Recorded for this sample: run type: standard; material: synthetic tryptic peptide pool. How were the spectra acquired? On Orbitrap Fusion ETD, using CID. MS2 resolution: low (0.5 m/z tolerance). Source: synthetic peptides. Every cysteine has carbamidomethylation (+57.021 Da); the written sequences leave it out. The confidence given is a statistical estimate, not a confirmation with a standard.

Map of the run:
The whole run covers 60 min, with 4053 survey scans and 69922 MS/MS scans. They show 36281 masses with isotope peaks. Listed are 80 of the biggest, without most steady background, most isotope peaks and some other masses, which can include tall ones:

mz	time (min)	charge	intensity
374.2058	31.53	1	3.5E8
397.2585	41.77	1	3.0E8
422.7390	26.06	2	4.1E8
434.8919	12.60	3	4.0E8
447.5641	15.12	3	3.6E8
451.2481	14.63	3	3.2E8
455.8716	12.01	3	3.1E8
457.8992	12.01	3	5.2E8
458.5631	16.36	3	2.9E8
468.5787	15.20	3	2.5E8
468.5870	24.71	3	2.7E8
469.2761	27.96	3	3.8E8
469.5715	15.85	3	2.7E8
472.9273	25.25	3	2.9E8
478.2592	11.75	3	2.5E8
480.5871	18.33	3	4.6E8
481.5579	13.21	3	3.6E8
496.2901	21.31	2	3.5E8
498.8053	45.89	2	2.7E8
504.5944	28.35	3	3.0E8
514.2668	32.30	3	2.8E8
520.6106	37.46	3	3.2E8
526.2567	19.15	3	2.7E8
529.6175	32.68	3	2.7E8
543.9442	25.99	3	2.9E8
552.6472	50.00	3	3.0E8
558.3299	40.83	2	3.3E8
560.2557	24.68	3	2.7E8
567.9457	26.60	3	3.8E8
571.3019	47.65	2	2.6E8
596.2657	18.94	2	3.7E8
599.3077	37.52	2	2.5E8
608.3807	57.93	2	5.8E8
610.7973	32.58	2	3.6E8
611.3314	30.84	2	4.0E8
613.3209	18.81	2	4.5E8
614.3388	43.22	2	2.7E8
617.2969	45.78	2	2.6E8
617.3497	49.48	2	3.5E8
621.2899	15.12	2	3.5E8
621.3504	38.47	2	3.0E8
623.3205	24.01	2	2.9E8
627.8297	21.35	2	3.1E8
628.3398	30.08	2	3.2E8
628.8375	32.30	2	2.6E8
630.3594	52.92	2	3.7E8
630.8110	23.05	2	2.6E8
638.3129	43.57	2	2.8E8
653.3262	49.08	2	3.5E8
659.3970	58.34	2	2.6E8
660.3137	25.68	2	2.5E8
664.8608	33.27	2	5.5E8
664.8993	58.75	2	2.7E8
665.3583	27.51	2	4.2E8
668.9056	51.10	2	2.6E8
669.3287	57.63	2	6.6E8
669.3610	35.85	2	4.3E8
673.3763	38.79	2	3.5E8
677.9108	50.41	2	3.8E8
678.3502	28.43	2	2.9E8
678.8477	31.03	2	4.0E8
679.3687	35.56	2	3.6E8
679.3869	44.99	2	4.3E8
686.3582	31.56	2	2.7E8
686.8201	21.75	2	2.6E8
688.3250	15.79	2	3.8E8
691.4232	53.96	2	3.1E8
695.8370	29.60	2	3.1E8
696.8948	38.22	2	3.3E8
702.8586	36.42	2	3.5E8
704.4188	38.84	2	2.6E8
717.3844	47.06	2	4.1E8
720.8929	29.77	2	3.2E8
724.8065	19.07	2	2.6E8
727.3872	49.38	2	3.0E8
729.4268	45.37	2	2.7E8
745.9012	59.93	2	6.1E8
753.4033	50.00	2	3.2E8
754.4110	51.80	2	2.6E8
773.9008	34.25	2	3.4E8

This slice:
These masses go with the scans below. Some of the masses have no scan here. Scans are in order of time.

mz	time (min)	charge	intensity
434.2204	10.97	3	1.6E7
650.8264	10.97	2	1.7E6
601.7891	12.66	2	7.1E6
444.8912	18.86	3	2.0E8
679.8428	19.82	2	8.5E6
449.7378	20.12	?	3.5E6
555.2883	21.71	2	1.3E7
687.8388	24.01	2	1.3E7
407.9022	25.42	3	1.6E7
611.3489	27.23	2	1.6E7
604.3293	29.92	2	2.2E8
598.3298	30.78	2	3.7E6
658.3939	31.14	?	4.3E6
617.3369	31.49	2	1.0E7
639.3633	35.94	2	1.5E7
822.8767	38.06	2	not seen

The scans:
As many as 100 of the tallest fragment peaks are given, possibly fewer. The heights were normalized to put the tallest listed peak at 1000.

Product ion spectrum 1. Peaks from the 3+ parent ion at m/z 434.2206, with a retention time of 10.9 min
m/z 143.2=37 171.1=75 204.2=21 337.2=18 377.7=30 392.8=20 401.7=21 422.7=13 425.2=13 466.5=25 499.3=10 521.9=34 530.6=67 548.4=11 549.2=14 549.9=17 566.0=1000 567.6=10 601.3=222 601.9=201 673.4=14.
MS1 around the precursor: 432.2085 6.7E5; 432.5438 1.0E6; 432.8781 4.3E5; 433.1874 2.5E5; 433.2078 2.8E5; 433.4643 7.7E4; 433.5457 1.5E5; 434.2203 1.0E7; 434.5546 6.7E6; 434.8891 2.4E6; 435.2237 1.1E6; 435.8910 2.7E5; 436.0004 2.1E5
Fragment matches:
ion	m/z
y2+ +GK	204.2
y6+	673.4
y7++ +E	401.7
y8++ +E	466.5
y9++ +Q	530.6
y10++ +A	566.0
y10+++	377.7
y11++ +A	601.3
b2+ +VA	171.1
y7-H2O++	392.8
a2+	143.2
Leading candidate: VAAQEEPDKEGK, very high

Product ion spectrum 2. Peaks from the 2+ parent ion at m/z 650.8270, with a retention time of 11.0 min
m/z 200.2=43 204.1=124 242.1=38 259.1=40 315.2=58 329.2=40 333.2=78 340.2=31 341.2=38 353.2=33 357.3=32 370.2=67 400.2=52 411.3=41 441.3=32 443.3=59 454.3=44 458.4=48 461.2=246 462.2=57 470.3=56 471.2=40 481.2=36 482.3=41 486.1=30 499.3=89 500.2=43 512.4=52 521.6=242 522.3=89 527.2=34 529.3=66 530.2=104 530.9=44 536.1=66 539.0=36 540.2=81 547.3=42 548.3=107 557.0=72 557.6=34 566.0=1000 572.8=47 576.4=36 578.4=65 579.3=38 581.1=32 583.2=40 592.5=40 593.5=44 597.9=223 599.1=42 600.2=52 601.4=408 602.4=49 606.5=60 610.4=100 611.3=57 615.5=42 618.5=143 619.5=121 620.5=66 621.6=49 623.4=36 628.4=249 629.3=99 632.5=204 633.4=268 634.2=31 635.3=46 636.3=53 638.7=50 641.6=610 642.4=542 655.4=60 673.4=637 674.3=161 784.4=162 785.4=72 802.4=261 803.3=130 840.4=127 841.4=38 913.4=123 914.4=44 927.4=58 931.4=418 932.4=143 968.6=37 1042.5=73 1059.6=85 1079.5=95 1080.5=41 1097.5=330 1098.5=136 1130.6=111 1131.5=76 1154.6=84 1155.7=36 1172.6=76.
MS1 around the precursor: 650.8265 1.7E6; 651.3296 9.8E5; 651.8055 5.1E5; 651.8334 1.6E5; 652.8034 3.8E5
The same neutral mass as scan 1, in a different charge state and at about the same time. The peaks in common include that scan's y2+, y6+, y9++, y10++ and y11++.
Fragment matches:
ion	m/z
y2+ +GK	204.1
y3+ +E	333.2
y4+ +K	461.2
y5+ +D	576.4
y6+ +P	673.4
y7+ +E	802.4
y8+ +E	931.4
y9+ +Q	1059.6
y9++	530.2
y10+ +A	1130.6
y10++	566.0
y11++ +A	601.4
b3+ +VAA	242.1
b4+ +Q	370.2
b5+ +E	499.3
b6+ +E	628.4
b8+ +PD	840.4
b9+ +K	968.6
b10+ +E	1097.5
b11+ +G	1154.6
y3-H2O+	315.2
y4-H2O+	443.3
y6-H2O+	655.4
y7-H2O+	784.4
y8-H2O+	913.4
y9-NH3+	1042.5
b4-NH3+	353.2
b5-H2O+	481.2
b10-H2O+	1079.5
p-H2O++	641.6
y4+ M+1	462.2
b6+ M+1	629.3
y6+ M+1	674.3
y7+ M+1	803.3
b8+ M+1	841.4
y8+ M+1	932.4
b10+ M+1	1098.5
y10+ M+1	1131.5
b11+ M+1	1155.7
Leading candidate: VAAQEEPDKEGK, very high

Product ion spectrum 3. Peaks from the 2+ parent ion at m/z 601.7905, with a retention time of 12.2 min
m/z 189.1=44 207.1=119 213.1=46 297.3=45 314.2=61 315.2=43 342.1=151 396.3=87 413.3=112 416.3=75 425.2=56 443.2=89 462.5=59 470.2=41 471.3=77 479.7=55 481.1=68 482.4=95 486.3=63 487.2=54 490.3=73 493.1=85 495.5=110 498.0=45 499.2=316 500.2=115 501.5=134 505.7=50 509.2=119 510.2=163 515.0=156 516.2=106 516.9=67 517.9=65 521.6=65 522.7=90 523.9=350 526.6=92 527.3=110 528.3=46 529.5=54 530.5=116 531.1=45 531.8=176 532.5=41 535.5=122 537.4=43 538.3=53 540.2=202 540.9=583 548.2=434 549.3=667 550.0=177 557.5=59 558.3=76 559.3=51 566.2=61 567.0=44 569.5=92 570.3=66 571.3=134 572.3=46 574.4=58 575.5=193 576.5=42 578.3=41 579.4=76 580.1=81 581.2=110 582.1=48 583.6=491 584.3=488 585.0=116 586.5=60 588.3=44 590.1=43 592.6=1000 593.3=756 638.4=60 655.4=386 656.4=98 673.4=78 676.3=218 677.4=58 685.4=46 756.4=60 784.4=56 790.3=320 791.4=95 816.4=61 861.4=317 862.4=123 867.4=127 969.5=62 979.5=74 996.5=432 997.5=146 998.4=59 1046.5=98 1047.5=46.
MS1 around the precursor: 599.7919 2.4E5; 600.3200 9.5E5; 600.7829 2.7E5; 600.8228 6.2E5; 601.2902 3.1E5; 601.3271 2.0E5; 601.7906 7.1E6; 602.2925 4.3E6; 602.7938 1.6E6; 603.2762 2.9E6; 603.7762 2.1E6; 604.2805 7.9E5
Fragment matches:
ion	m/z
y2+ +TS	207.1
y5+ +PDE	548.2
y6+ +K	676.3
y7+ +N	790.3
y8+ +A	861.4
y9++ +Q	495.5
y10+ +G	1046.5
y10++	523.9
b4+	342.1
b5+ +A	413.3
b6+ +N	527.3
b7+ +K	655.4
b9+ +PD	867.4
b10+ +E	996.5
b11++ +T	549.3
y2-H2O+	189.1
b5-NH3+	396.3
b6-H2O+	509.2
b6-NH3+	510.2
b7-NH3+	638.4
b10-NH3+	979.5
a4+	314.2
p-H2O++	592.6
b6+ M+1	528.3
b7+ M+1	656.4
y6+ M+1	677.4
y7+ M+1	791.4
y8+ M+1	862.4
b10+ M+1	997.5
y10+ M+1	1047.5
Leading candidate: GVGQANKPDETS, very high

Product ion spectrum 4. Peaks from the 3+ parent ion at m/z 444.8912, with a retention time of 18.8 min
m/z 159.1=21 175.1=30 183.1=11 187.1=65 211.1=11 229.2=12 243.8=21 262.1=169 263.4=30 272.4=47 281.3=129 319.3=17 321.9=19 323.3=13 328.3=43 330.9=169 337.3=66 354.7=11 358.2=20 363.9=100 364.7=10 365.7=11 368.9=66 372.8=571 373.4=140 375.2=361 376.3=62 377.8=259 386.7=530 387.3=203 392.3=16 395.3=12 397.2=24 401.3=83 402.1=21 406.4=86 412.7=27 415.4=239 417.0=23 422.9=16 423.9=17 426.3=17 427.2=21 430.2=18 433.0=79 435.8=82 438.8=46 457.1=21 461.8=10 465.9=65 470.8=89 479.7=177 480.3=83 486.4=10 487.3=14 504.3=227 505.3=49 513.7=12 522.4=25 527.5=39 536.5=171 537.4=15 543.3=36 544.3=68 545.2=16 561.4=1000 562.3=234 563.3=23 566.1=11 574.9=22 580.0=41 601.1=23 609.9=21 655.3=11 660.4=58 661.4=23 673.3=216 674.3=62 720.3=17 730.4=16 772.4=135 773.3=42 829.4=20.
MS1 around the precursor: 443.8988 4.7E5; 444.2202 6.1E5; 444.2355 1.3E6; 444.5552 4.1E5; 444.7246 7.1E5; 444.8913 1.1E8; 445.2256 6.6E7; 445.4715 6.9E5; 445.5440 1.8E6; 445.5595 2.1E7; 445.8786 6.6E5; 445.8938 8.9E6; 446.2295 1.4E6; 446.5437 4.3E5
Fragment matches:
ion	m/z
y1+ +R	175.1
y2+ +S	262.1
y3+ +L	375.2
y4+ +E	504.3
y5+ +G	561.4
y5++	281.3
y6+ +V	660.4
y6++	330.9
y11++	609.9
b7+	673.3
b7++	337.3
b8+ +V	772.4
b8++	386.7
b9++ +G	415.4
b11++ +EL	536.5
b12++ +S	580.0
y5-H2O+	543.3
b5-H2O+	397.2
b9-H2O++	406.4
b10-H2O++	470.8
y3+ M+1	376.3
y4+ M+1	505.3
y5+ M+1	562.3
y6+ M+1	661.4
b7+ M+1	674.3
b8+ M+1	773.3
Leading candidate: GGSRGEEVGELSR, very high

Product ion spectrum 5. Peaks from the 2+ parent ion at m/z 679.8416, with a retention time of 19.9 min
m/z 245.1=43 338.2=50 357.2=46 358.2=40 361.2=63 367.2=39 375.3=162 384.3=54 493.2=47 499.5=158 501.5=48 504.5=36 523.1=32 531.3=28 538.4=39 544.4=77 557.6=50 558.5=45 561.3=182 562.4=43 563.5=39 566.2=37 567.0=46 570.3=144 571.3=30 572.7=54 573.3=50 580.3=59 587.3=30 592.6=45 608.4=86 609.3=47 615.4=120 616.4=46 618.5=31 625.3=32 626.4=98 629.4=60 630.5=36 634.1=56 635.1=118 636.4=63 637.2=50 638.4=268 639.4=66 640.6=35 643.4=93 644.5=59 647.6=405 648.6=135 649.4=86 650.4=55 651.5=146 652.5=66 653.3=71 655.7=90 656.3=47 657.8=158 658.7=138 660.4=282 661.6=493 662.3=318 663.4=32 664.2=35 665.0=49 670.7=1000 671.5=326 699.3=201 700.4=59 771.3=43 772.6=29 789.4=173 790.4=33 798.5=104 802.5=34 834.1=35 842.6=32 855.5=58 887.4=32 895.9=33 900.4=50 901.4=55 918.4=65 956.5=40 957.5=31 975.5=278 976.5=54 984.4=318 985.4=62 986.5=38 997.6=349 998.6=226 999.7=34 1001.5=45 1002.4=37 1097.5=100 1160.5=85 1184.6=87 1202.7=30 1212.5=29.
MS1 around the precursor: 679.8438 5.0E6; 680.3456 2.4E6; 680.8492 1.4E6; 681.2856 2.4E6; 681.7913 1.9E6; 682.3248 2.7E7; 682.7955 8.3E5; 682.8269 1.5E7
Relative to scan 4, this peptide measures about 26.02 Da heavier. The peaks in common include that scan's y3+, y5+ and y6+. Shifted by that mass: that scan's b7+ to 699.3, b8+ to 798.5.
Fragment matches:
ion	m/z
y3+ +LSR	375.3
y5+ +GE	561.3
y6+ +V	660.4
y7+ +E	789.4
y8+ +E	918.4
y9+ +G	975.5
y12++ +GSR	638.4
b4+	384.3
b6+ +GE	570.3
b7+ +E	699.3
b8+ +V	798.5
b9+ +G	855.5
b10+ +E	984.4
b11+ +L	1097.5
b12+ +S	1184.6
y2-NH3+	245.1
y3-H2O+	357.2
y6-NH3+	643.4
y8-H2O+	900.4
y8-NH3+	901.4
b4-NH3+	367.2
a10+	956.5
p-H2O++	670.7
y5+ M+1	562.4
b6+ M+1	571.3
b7+ M+1	700.4
y7+ M+1	790.4
y9+ M+1	976.5
b10+ M+1	985.4
Leading candidate: [Delta:H(2)C(2)]-GGSRGEEVGELSR, high

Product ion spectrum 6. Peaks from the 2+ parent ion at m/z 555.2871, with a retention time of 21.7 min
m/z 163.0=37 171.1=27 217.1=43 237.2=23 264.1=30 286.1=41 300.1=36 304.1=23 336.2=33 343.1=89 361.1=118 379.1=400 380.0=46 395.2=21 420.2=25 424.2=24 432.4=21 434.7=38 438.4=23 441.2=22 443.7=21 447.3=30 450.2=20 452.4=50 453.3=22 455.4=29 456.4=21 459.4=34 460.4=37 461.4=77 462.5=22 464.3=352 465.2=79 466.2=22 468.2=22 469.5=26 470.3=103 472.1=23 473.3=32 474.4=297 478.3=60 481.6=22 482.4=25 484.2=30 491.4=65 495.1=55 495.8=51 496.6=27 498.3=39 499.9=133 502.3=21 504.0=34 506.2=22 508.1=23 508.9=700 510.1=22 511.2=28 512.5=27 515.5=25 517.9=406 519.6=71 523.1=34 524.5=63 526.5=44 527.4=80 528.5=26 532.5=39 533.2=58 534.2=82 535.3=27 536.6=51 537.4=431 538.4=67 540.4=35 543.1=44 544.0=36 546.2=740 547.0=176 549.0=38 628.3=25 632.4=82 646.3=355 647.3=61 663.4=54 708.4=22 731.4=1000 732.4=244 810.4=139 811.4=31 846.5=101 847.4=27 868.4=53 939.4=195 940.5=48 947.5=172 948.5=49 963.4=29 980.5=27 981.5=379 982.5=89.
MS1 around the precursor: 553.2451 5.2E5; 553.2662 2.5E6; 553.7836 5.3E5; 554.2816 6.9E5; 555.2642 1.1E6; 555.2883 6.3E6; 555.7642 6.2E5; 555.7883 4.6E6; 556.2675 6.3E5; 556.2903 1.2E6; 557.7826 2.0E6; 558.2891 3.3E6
Fragment matches:
ion	m/z
y2+ +SG	163.0
y3+ +T	264.1
y4+ +D	379.1
y7+ +PAV	646.3
b2+ +VH	237.2
b3+ +V	336.2
b4+ +Q	464.3
b6+ +PA	632.4
b7+ +V	731.4
b8+ +D	846.5
b9+ +T	947.5
b9++	474.4
b10++ +S	517.9
y4-H2O+	361.1
y7-H2O+	628.3
b4-NH3+	447.3
p-H2O++	546.2
y4+ M+1	380.0
b4+ M+1	465.2
y7+ M+1	647.3
b7+ M+1	732.4
b8+ M+1	847.4
b9+ M+1	948.5
Leading candidate: VHVQPAVDTSG, very high

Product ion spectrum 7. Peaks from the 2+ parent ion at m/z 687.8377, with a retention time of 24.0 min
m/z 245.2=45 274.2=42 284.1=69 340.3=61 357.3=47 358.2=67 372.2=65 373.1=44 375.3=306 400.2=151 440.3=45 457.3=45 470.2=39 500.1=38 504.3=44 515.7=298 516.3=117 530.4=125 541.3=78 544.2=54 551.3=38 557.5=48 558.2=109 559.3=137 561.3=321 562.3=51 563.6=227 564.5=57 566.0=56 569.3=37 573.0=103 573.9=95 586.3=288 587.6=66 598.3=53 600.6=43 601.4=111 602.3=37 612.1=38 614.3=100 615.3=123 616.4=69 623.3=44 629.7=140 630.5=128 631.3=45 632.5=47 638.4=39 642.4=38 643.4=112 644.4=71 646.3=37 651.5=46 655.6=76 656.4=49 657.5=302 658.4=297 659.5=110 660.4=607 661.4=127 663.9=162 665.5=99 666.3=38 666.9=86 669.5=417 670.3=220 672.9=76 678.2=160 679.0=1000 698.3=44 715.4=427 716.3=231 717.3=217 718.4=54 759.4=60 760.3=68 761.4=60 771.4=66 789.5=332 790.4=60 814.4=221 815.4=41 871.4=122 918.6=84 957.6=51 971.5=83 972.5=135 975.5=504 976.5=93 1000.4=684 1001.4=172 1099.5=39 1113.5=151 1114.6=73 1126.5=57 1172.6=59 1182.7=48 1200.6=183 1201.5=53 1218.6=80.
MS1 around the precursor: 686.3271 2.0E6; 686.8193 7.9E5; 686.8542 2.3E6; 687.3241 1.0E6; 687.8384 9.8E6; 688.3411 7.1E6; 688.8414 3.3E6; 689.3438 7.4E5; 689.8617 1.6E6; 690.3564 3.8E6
Relative to scan 4, the neutral mass is about 42.01 Da heavier. Shared peaks include scan 4's y3+, y4+, y5+ and y6+. Moved by the same mass: scan 4's b7+ to 715.4, b8+ to 814.4.
Fragment matches:
ion	m/z
y3+ +LSR	375.3
y4+ +E	504.3
y5+ +G	561.3
y6+ +V	660.4
y7+ +E	789.5
y8+ +E	918.6
y9+ +G	975.5
y11+ +SR	1218.6
b4+	400.2
b5+ +G	457.3
b6+ +E	586.3
b7+ +E	715.4
b8+ +V	814.4
b9+ +G	871.4
b10+ +E	1000.4
b11+ +L	1113.5
b12+ +S	1200.6
y2-NH3+	245.2
y3-H2O+	357.3
y6-H2O+	642.4
y7-H2O+	771.4
y9-H2O+	957.6
b5-NH3+	440.3
b6-NH3+	569.3
b7-NH3+	698.3
b12-H2O+	1182.7
a4+	372.2
a10+	972.5
a12+	1172.6
p-H2O++	679.0
y5+ M+1	562.3
y6+ M+1	661.4
b7+ M+1	716.3
y7+ M+1	790.4
b8+ M+1	815.4
y9+ M+1	976.5
b10+ M+1	1001.4
Leading candidate: [Acetyl]-GGSRGEEVGELSR, moderate

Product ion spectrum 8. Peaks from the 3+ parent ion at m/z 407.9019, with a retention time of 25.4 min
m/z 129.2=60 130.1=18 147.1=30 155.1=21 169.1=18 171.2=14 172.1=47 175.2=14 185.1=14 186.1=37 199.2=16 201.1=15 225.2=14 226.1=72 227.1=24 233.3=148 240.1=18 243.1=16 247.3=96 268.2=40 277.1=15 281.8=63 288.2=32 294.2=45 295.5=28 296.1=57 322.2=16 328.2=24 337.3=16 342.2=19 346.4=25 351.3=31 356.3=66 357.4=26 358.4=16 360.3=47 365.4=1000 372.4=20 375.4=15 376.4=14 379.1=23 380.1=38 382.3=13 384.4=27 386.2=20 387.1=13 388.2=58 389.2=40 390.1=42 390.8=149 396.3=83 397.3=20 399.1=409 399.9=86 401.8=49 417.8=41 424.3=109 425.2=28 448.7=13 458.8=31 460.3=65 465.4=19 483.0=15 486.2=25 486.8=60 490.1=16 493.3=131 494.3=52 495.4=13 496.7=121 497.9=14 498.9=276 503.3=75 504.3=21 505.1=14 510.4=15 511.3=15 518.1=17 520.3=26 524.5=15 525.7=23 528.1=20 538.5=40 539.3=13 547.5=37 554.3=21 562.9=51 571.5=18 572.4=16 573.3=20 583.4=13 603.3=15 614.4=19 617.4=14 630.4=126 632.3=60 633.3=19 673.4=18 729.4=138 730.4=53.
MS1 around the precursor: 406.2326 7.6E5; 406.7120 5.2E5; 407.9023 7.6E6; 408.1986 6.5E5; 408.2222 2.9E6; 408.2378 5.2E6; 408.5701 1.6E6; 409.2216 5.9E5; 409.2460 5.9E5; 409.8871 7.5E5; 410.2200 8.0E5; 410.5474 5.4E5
Fragment matches:
ion	m/z
y1+ +K	147.1
y3+ +LQ	388.2
y4+ +D	503.3
y5+ +E	632.3
y6+ +P	729.4
y6++	365.4
y9++ +PGL	498.9
y10++ +K	562.9
b2+ +PK	226.1
b5+ +PGL	493.3
b5++	247.3
b5+ M+1	494.3
y4+ M+1	504.3
y5+ M+1	633.3
y6+ M+1	730.4
Leading candidate: PKPGLPEDLQK, very high

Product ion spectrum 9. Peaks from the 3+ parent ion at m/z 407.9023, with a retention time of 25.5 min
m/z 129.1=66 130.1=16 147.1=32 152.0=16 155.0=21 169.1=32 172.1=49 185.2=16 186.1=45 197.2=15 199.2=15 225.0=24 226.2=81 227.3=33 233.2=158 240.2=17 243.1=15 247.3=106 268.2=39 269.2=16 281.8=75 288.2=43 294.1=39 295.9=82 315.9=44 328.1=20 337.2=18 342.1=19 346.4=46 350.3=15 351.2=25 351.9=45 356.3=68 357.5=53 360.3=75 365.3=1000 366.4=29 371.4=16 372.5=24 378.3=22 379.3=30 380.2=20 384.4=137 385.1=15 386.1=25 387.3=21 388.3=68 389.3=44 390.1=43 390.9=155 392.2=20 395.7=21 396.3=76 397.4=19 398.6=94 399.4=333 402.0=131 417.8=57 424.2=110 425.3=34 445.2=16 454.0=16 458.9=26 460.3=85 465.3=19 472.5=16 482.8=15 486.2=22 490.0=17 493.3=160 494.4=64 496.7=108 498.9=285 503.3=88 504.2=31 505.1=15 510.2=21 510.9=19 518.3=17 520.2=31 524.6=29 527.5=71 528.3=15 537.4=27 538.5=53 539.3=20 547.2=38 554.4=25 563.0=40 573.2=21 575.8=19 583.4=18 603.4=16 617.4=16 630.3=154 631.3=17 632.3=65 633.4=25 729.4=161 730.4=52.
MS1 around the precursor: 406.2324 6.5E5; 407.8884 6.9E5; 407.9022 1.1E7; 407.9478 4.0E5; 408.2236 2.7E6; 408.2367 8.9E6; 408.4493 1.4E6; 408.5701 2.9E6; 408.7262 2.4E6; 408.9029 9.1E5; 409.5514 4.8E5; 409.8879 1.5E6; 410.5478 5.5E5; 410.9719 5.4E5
The same precursor as scan 8 and at about the same time. Recurring here: that scan's b5++, y1+, y3+, y4+, y5+, y6+, y6++ and y9++.
Fragment matches:
ion	m/z
y1+ +K	147.1
y3+ +LQ	388.3
y4+ +D	503.3
y5+ +E	632.3
y6+ +P	729.4
y6++	365.3
y9++ +PGL	498.9
b2+ +PK	226.2
b5+ +PGL	493.3
b5++	247.3
b6++ +P	295.9
p-H2O+++	402.0
b5+ M+1	494.4
y4+ M+1	504.2
y5+ M+1	633.4
y6+ M+1	730.4
Leading candidate: PKPGLPEDLQK, very high

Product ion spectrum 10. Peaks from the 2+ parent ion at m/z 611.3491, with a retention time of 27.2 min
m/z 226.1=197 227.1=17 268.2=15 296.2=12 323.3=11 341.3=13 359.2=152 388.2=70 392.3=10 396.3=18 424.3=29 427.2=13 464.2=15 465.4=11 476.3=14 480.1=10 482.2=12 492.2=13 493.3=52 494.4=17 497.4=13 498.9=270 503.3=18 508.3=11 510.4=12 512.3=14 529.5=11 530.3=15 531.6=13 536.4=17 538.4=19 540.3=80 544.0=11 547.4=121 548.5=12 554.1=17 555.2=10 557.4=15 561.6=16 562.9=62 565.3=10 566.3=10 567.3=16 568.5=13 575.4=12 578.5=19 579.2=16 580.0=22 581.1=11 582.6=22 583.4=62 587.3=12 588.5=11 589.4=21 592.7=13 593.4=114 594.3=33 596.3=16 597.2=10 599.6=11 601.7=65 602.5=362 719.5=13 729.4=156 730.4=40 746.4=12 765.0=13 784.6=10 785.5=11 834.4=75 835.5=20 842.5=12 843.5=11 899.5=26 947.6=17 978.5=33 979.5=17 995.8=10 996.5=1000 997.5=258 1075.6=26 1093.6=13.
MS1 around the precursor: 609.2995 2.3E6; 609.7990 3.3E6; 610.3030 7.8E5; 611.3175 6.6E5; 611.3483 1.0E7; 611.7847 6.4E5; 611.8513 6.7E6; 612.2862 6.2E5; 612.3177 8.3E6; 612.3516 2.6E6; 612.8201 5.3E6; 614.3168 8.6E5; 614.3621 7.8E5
The same neutral mass as scan 8, at another charge, but 2 min later. Shared peaks include that scan's b2+, b5+, y3+, y6+, y9++ and y10++.
Fragment matches:
ion	m/z
y3+ +LQK	388.2
y6+ +PED	729.4
y8+ +GL	899.5
y9+ +P	996.5
y9++	498.9
y10++ +K	562.9
b2+ +PK	226.1
b5+ +PGL	493.3
b8+ +PED	834.4
b10+ +LQ	1075.6
y9-H2O+	978.5
p-H2O++	602.5
b5+ M+1	494.4
y6+ M+1	730.4
b8+ M+1	835.5
y9+ M+1	997.5
Leading candidate: PKPGLPEDLQK, very high

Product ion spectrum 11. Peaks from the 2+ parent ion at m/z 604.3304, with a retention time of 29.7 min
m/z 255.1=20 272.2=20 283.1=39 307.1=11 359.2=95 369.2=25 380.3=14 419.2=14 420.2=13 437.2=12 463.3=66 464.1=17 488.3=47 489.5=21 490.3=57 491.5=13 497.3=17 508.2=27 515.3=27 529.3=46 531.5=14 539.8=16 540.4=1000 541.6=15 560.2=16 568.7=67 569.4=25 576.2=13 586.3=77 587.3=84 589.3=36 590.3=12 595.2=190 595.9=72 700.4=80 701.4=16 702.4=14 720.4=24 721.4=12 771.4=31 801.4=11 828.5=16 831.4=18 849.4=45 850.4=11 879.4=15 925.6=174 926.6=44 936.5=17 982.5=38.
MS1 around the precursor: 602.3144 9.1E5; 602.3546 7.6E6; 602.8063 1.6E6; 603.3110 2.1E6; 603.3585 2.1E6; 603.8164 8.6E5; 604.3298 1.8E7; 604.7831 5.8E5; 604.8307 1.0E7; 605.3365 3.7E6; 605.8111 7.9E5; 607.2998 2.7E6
Fragment matches:
ion	m/z
y2+ +PR	272.2
y3+ +S	359.2
y4+ +E	488.3
y6+ +VL	700.4
y7+ +A	771.4
y9+ +PG	925.6
y9++	463.3
y10+ +G	982.5
y11++ +P	540.4
y12++ +G	568.7
b4+	283.1
b7+ +PGA	508.2
b9+ +VL	720.4
b10+ +E	849.4
b7-H2O+	490.3
b8-H2O+	589.3
p-H2O++	595.2
y4+ M+1	489.5
b8-H2O+ M+1	590.3
y6+ M+1	701.4
b9+ M+1	721.4
b10+ M+1	850.4
y9+ M+1	926.6
Leading candidate: AGPGPGAVLESPR, very high

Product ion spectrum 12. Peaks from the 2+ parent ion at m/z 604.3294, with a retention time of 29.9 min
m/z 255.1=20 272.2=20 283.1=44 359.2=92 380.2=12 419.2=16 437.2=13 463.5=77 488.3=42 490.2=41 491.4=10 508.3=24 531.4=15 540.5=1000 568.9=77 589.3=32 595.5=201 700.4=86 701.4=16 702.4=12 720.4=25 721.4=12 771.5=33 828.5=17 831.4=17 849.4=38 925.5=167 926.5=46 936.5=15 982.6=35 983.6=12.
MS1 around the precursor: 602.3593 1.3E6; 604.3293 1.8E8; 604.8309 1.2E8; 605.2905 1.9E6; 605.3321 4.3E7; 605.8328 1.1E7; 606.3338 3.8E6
Same precursor as scan 11 and at about the same time. Recurring here: scan 11's y4+, y6+, y7+, y9+, y9++, y10+, y11++ and y12++.
Fragment matches:
ion	m/z
y2+ +PR	272.2
y3+ +S	359.2
y4+ +E	488.3
y6+ +VL	700.4
y7+ +A	771.5
y9+ +PG	925.5
y9++	463.5
y10+ +G	982.6
y11++ +P	540.5
y12++ +G	568.9
b4+	283.1
b5+ +P	380.2
b6+ +G	437.2
b7+ +A	508.3
b9+ +VL	720.4
b10+ +E	849.4
b11+ +S	936.5
b6-H2O+	419.2
b7-H2O+	490.2
b8-H2O+	589.3
b10-H2O+	831.4
p-H2O++	595.5
b7-H2O+ M+1	491.4
y6+ M+1	701.4
b9+ M+1	721.4
y9+ M+1	926.5
y10+ M+1	983.6
Leading candidate: AGPGPGAVLESPR, very high

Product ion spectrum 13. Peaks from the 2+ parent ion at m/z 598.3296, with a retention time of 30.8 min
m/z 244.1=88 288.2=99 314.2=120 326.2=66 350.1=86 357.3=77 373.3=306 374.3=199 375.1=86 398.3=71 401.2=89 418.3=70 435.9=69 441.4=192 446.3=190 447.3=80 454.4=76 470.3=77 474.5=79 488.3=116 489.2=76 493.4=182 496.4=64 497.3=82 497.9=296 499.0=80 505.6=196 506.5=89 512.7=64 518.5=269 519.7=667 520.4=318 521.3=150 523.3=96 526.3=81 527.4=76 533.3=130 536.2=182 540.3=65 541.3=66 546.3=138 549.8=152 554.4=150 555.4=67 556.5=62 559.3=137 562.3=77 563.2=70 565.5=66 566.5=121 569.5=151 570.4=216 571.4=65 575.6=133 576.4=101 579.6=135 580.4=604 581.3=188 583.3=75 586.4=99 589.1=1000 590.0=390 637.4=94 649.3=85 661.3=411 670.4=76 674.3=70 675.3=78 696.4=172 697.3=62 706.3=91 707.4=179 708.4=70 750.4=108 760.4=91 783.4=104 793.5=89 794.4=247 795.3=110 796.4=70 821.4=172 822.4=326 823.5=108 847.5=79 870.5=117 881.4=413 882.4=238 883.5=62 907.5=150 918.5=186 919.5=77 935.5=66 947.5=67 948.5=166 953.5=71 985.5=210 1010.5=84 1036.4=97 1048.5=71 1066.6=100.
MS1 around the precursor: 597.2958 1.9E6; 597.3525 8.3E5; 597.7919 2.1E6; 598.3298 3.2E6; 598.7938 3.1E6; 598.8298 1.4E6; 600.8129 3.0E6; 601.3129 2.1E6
Fragment matches:
ion	m/z
y2+ +IR	288.2
y4+ +AS	446.3
y5+ +I	559.3
y6+ +H	696.4
y7+ +S	783.4
y8+ +S	870.5
y8++	435.9
y9+ +D	985.5
y9++	493.4
y10++ +L	549.8
b3+ +PLD	326.2
b6+ +SSH	637.4
b7+ +I	750.4
b8+ +A	821.4
y3-H2O+	357.3
p-H2O++	589.1
y6+ M+1	697.3
Leading candidate: PLDSSHIASIR, very high

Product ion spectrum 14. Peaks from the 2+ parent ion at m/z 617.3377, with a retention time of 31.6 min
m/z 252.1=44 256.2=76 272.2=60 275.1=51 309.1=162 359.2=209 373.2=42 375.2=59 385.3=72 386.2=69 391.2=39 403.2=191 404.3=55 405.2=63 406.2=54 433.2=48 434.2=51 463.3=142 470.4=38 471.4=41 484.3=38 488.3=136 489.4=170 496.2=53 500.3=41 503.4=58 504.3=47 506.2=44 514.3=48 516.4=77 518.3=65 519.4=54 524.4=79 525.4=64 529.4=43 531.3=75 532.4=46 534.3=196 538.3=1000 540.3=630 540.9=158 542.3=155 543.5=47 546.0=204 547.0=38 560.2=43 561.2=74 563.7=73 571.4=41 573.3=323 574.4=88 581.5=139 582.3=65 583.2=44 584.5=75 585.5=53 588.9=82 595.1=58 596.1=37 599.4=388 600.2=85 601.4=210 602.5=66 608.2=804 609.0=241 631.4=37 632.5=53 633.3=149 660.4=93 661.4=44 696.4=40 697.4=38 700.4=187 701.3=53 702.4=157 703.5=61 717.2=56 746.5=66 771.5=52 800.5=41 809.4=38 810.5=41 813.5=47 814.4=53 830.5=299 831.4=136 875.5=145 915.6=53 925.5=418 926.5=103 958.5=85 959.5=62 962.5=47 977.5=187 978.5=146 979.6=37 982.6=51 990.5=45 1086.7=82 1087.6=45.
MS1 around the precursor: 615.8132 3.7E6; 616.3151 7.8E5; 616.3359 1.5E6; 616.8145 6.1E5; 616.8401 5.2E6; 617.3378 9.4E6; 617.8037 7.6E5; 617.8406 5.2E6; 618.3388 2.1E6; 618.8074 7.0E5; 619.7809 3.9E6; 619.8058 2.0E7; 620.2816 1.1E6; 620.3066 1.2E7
Relative to scan 11, this peptide measures about 26.01 Da heavier. Shared peaks include scan 11's y2+, y3+, y4+, y6+, y7+, y9+, y10+ and y11++. Moved by the same mass: scan 11's b4+ to 309.1, b7+ to 534.3, b9+ to 746.5, b10+ to 875.5.
Fragment matches:
ion	m/z
y2+ +PR	272.2
y3+ +S	359.2
y4+ +E	488.3
y5+ +L	601.4
y6+ +V	700.4
y7+ +A	771.5
y9+ +PG	925.5
y10+ +G	982.6
y11++ +P	540.3
b3+ +[Delta:H(2)C(2)]-AGP	252.1
b4+ +G	309.1
b6+ +PG	463.3
b7+ +A	534.3
b8+ +V	633.3
b9+ +L	746.5
b10+ +E	875.5
b11+ +S	962.5
y8-H2O+	810.5
p-H2O++	608.2
y5+ M+1	602.5
y6+ M+1	701.3
y9+ M+1	926.5
Leading candidate: [Delta:H(2)C(2)]-AGPGPGAVLESPR, high

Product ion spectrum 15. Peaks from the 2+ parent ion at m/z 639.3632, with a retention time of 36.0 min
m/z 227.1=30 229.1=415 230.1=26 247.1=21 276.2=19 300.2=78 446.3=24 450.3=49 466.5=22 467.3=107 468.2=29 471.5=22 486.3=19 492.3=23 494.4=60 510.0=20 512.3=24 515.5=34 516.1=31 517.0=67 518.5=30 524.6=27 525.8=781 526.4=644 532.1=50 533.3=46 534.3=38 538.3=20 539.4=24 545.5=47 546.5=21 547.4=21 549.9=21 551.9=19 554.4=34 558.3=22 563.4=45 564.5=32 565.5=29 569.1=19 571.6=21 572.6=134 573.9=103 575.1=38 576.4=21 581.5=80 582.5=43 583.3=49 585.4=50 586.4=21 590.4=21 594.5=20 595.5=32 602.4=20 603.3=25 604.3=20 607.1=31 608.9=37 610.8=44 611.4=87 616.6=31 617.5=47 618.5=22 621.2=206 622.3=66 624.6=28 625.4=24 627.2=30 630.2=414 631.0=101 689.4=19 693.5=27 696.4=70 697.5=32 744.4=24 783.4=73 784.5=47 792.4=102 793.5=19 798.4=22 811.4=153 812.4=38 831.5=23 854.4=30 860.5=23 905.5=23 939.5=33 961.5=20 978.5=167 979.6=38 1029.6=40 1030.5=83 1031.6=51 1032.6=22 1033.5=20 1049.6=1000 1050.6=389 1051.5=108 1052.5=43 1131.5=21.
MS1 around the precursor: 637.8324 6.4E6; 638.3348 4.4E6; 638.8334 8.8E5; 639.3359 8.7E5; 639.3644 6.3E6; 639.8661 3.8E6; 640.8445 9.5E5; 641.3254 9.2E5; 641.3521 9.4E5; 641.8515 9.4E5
Fragment matches:
ion	m/z
y2+ +PL	229.1
y3+ +A	300.2
y5+ +GE	486.3
y6+ +V	585.4
y8+ +PE	811.4
y9+ +Q	939.5
b4+	467.3
b6+ +PE	693.5
b7+ +V	792.4
b9+ +GE	978.5
b10+ +A	1049.6
b11++ +P	573.9
y7-H2O+	696.4
b4-NH3+	450.3
b8-H2O+	831.5
b9-NH3+	961.5
p-H2O++	630.2
y6+ M+1	586.4
y7-H2O+ M+1	697.5
y8+ M+1	812.4
b9+ M+1	979.6
b10+ M+1	1050.6
Leading candidate: KPLQPEVGEAPL, very high

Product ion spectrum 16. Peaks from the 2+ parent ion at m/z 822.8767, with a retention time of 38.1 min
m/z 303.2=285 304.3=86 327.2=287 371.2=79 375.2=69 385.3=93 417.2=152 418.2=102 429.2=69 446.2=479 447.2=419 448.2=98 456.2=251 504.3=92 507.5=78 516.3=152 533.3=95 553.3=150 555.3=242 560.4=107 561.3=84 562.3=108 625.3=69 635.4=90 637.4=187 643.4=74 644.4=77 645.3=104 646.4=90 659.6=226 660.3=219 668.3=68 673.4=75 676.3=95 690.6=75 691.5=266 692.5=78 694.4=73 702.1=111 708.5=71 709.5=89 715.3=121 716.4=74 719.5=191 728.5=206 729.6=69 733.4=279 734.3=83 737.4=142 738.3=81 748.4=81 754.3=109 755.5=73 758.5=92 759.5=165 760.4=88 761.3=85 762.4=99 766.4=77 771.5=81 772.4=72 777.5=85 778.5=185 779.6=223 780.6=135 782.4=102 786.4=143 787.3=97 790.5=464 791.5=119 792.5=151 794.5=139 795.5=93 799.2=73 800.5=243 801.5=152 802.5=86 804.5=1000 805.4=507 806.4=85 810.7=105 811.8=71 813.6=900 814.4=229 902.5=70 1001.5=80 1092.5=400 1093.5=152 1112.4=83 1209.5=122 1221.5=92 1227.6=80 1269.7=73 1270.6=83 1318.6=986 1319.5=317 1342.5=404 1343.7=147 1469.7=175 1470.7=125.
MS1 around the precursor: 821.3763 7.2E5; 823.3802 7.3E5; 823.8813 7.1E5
Fragment matches:
ion	m/z
y2+ +QR	303.2
y3+ +D	418.2
y4+ +D	533.3
y9+	1092.5
y10+ +E	1221.5
y11+ +P	1318.6
y12++ +H	728.5
b2+ +[Acetyl]-FH	327.2
b4+ +PE	553.3
b9+	1112.4
b10+ +D	1227.6
b11+ +D	1342.5
y5-H2O+	644.4
y5-NH3+	645.3
b10-H2O+	1209.5
p-H2O++	813.6
y9+ M+1	1093.5
y11+ M+1	1319.5
b11+ M+1	1343.7
Leading candidate: [Acetyl]-FHPEPYGLEDDQR, high

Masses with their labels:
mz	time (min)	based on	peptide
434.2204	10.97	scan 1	VAAQEEPDKEGK
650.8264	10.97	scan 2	VAAQEEPDKEGK
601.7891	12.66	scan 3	GVGQANKPDETS
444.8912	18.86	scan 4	GGSRGEEVGELSR
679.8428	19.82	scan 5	[Delta:H(2)C(2)]-GGSRGEEVGELSR
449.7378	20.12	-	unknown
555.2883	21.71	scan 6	VHVQPAVDTSG
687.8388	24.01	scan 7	[Acetyl]-GGSRGEEVGELSR (uncertain)
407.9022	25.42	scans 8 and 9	PKPGLPEDLQK
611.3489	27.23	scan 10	PKPGLPEDLQK
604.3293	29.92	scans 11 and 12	AGPGPGAVLESPR
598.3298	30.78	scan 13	PLDSSHIASIR
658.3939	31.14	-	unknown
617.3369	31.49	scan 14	[Delta:H(2)C(2)]-AGPGPGAVLESPR
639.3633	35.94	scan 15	KPLQPEVGEAPL
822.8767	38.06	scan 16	[Acetyl]-FHPEPYGLEDDQR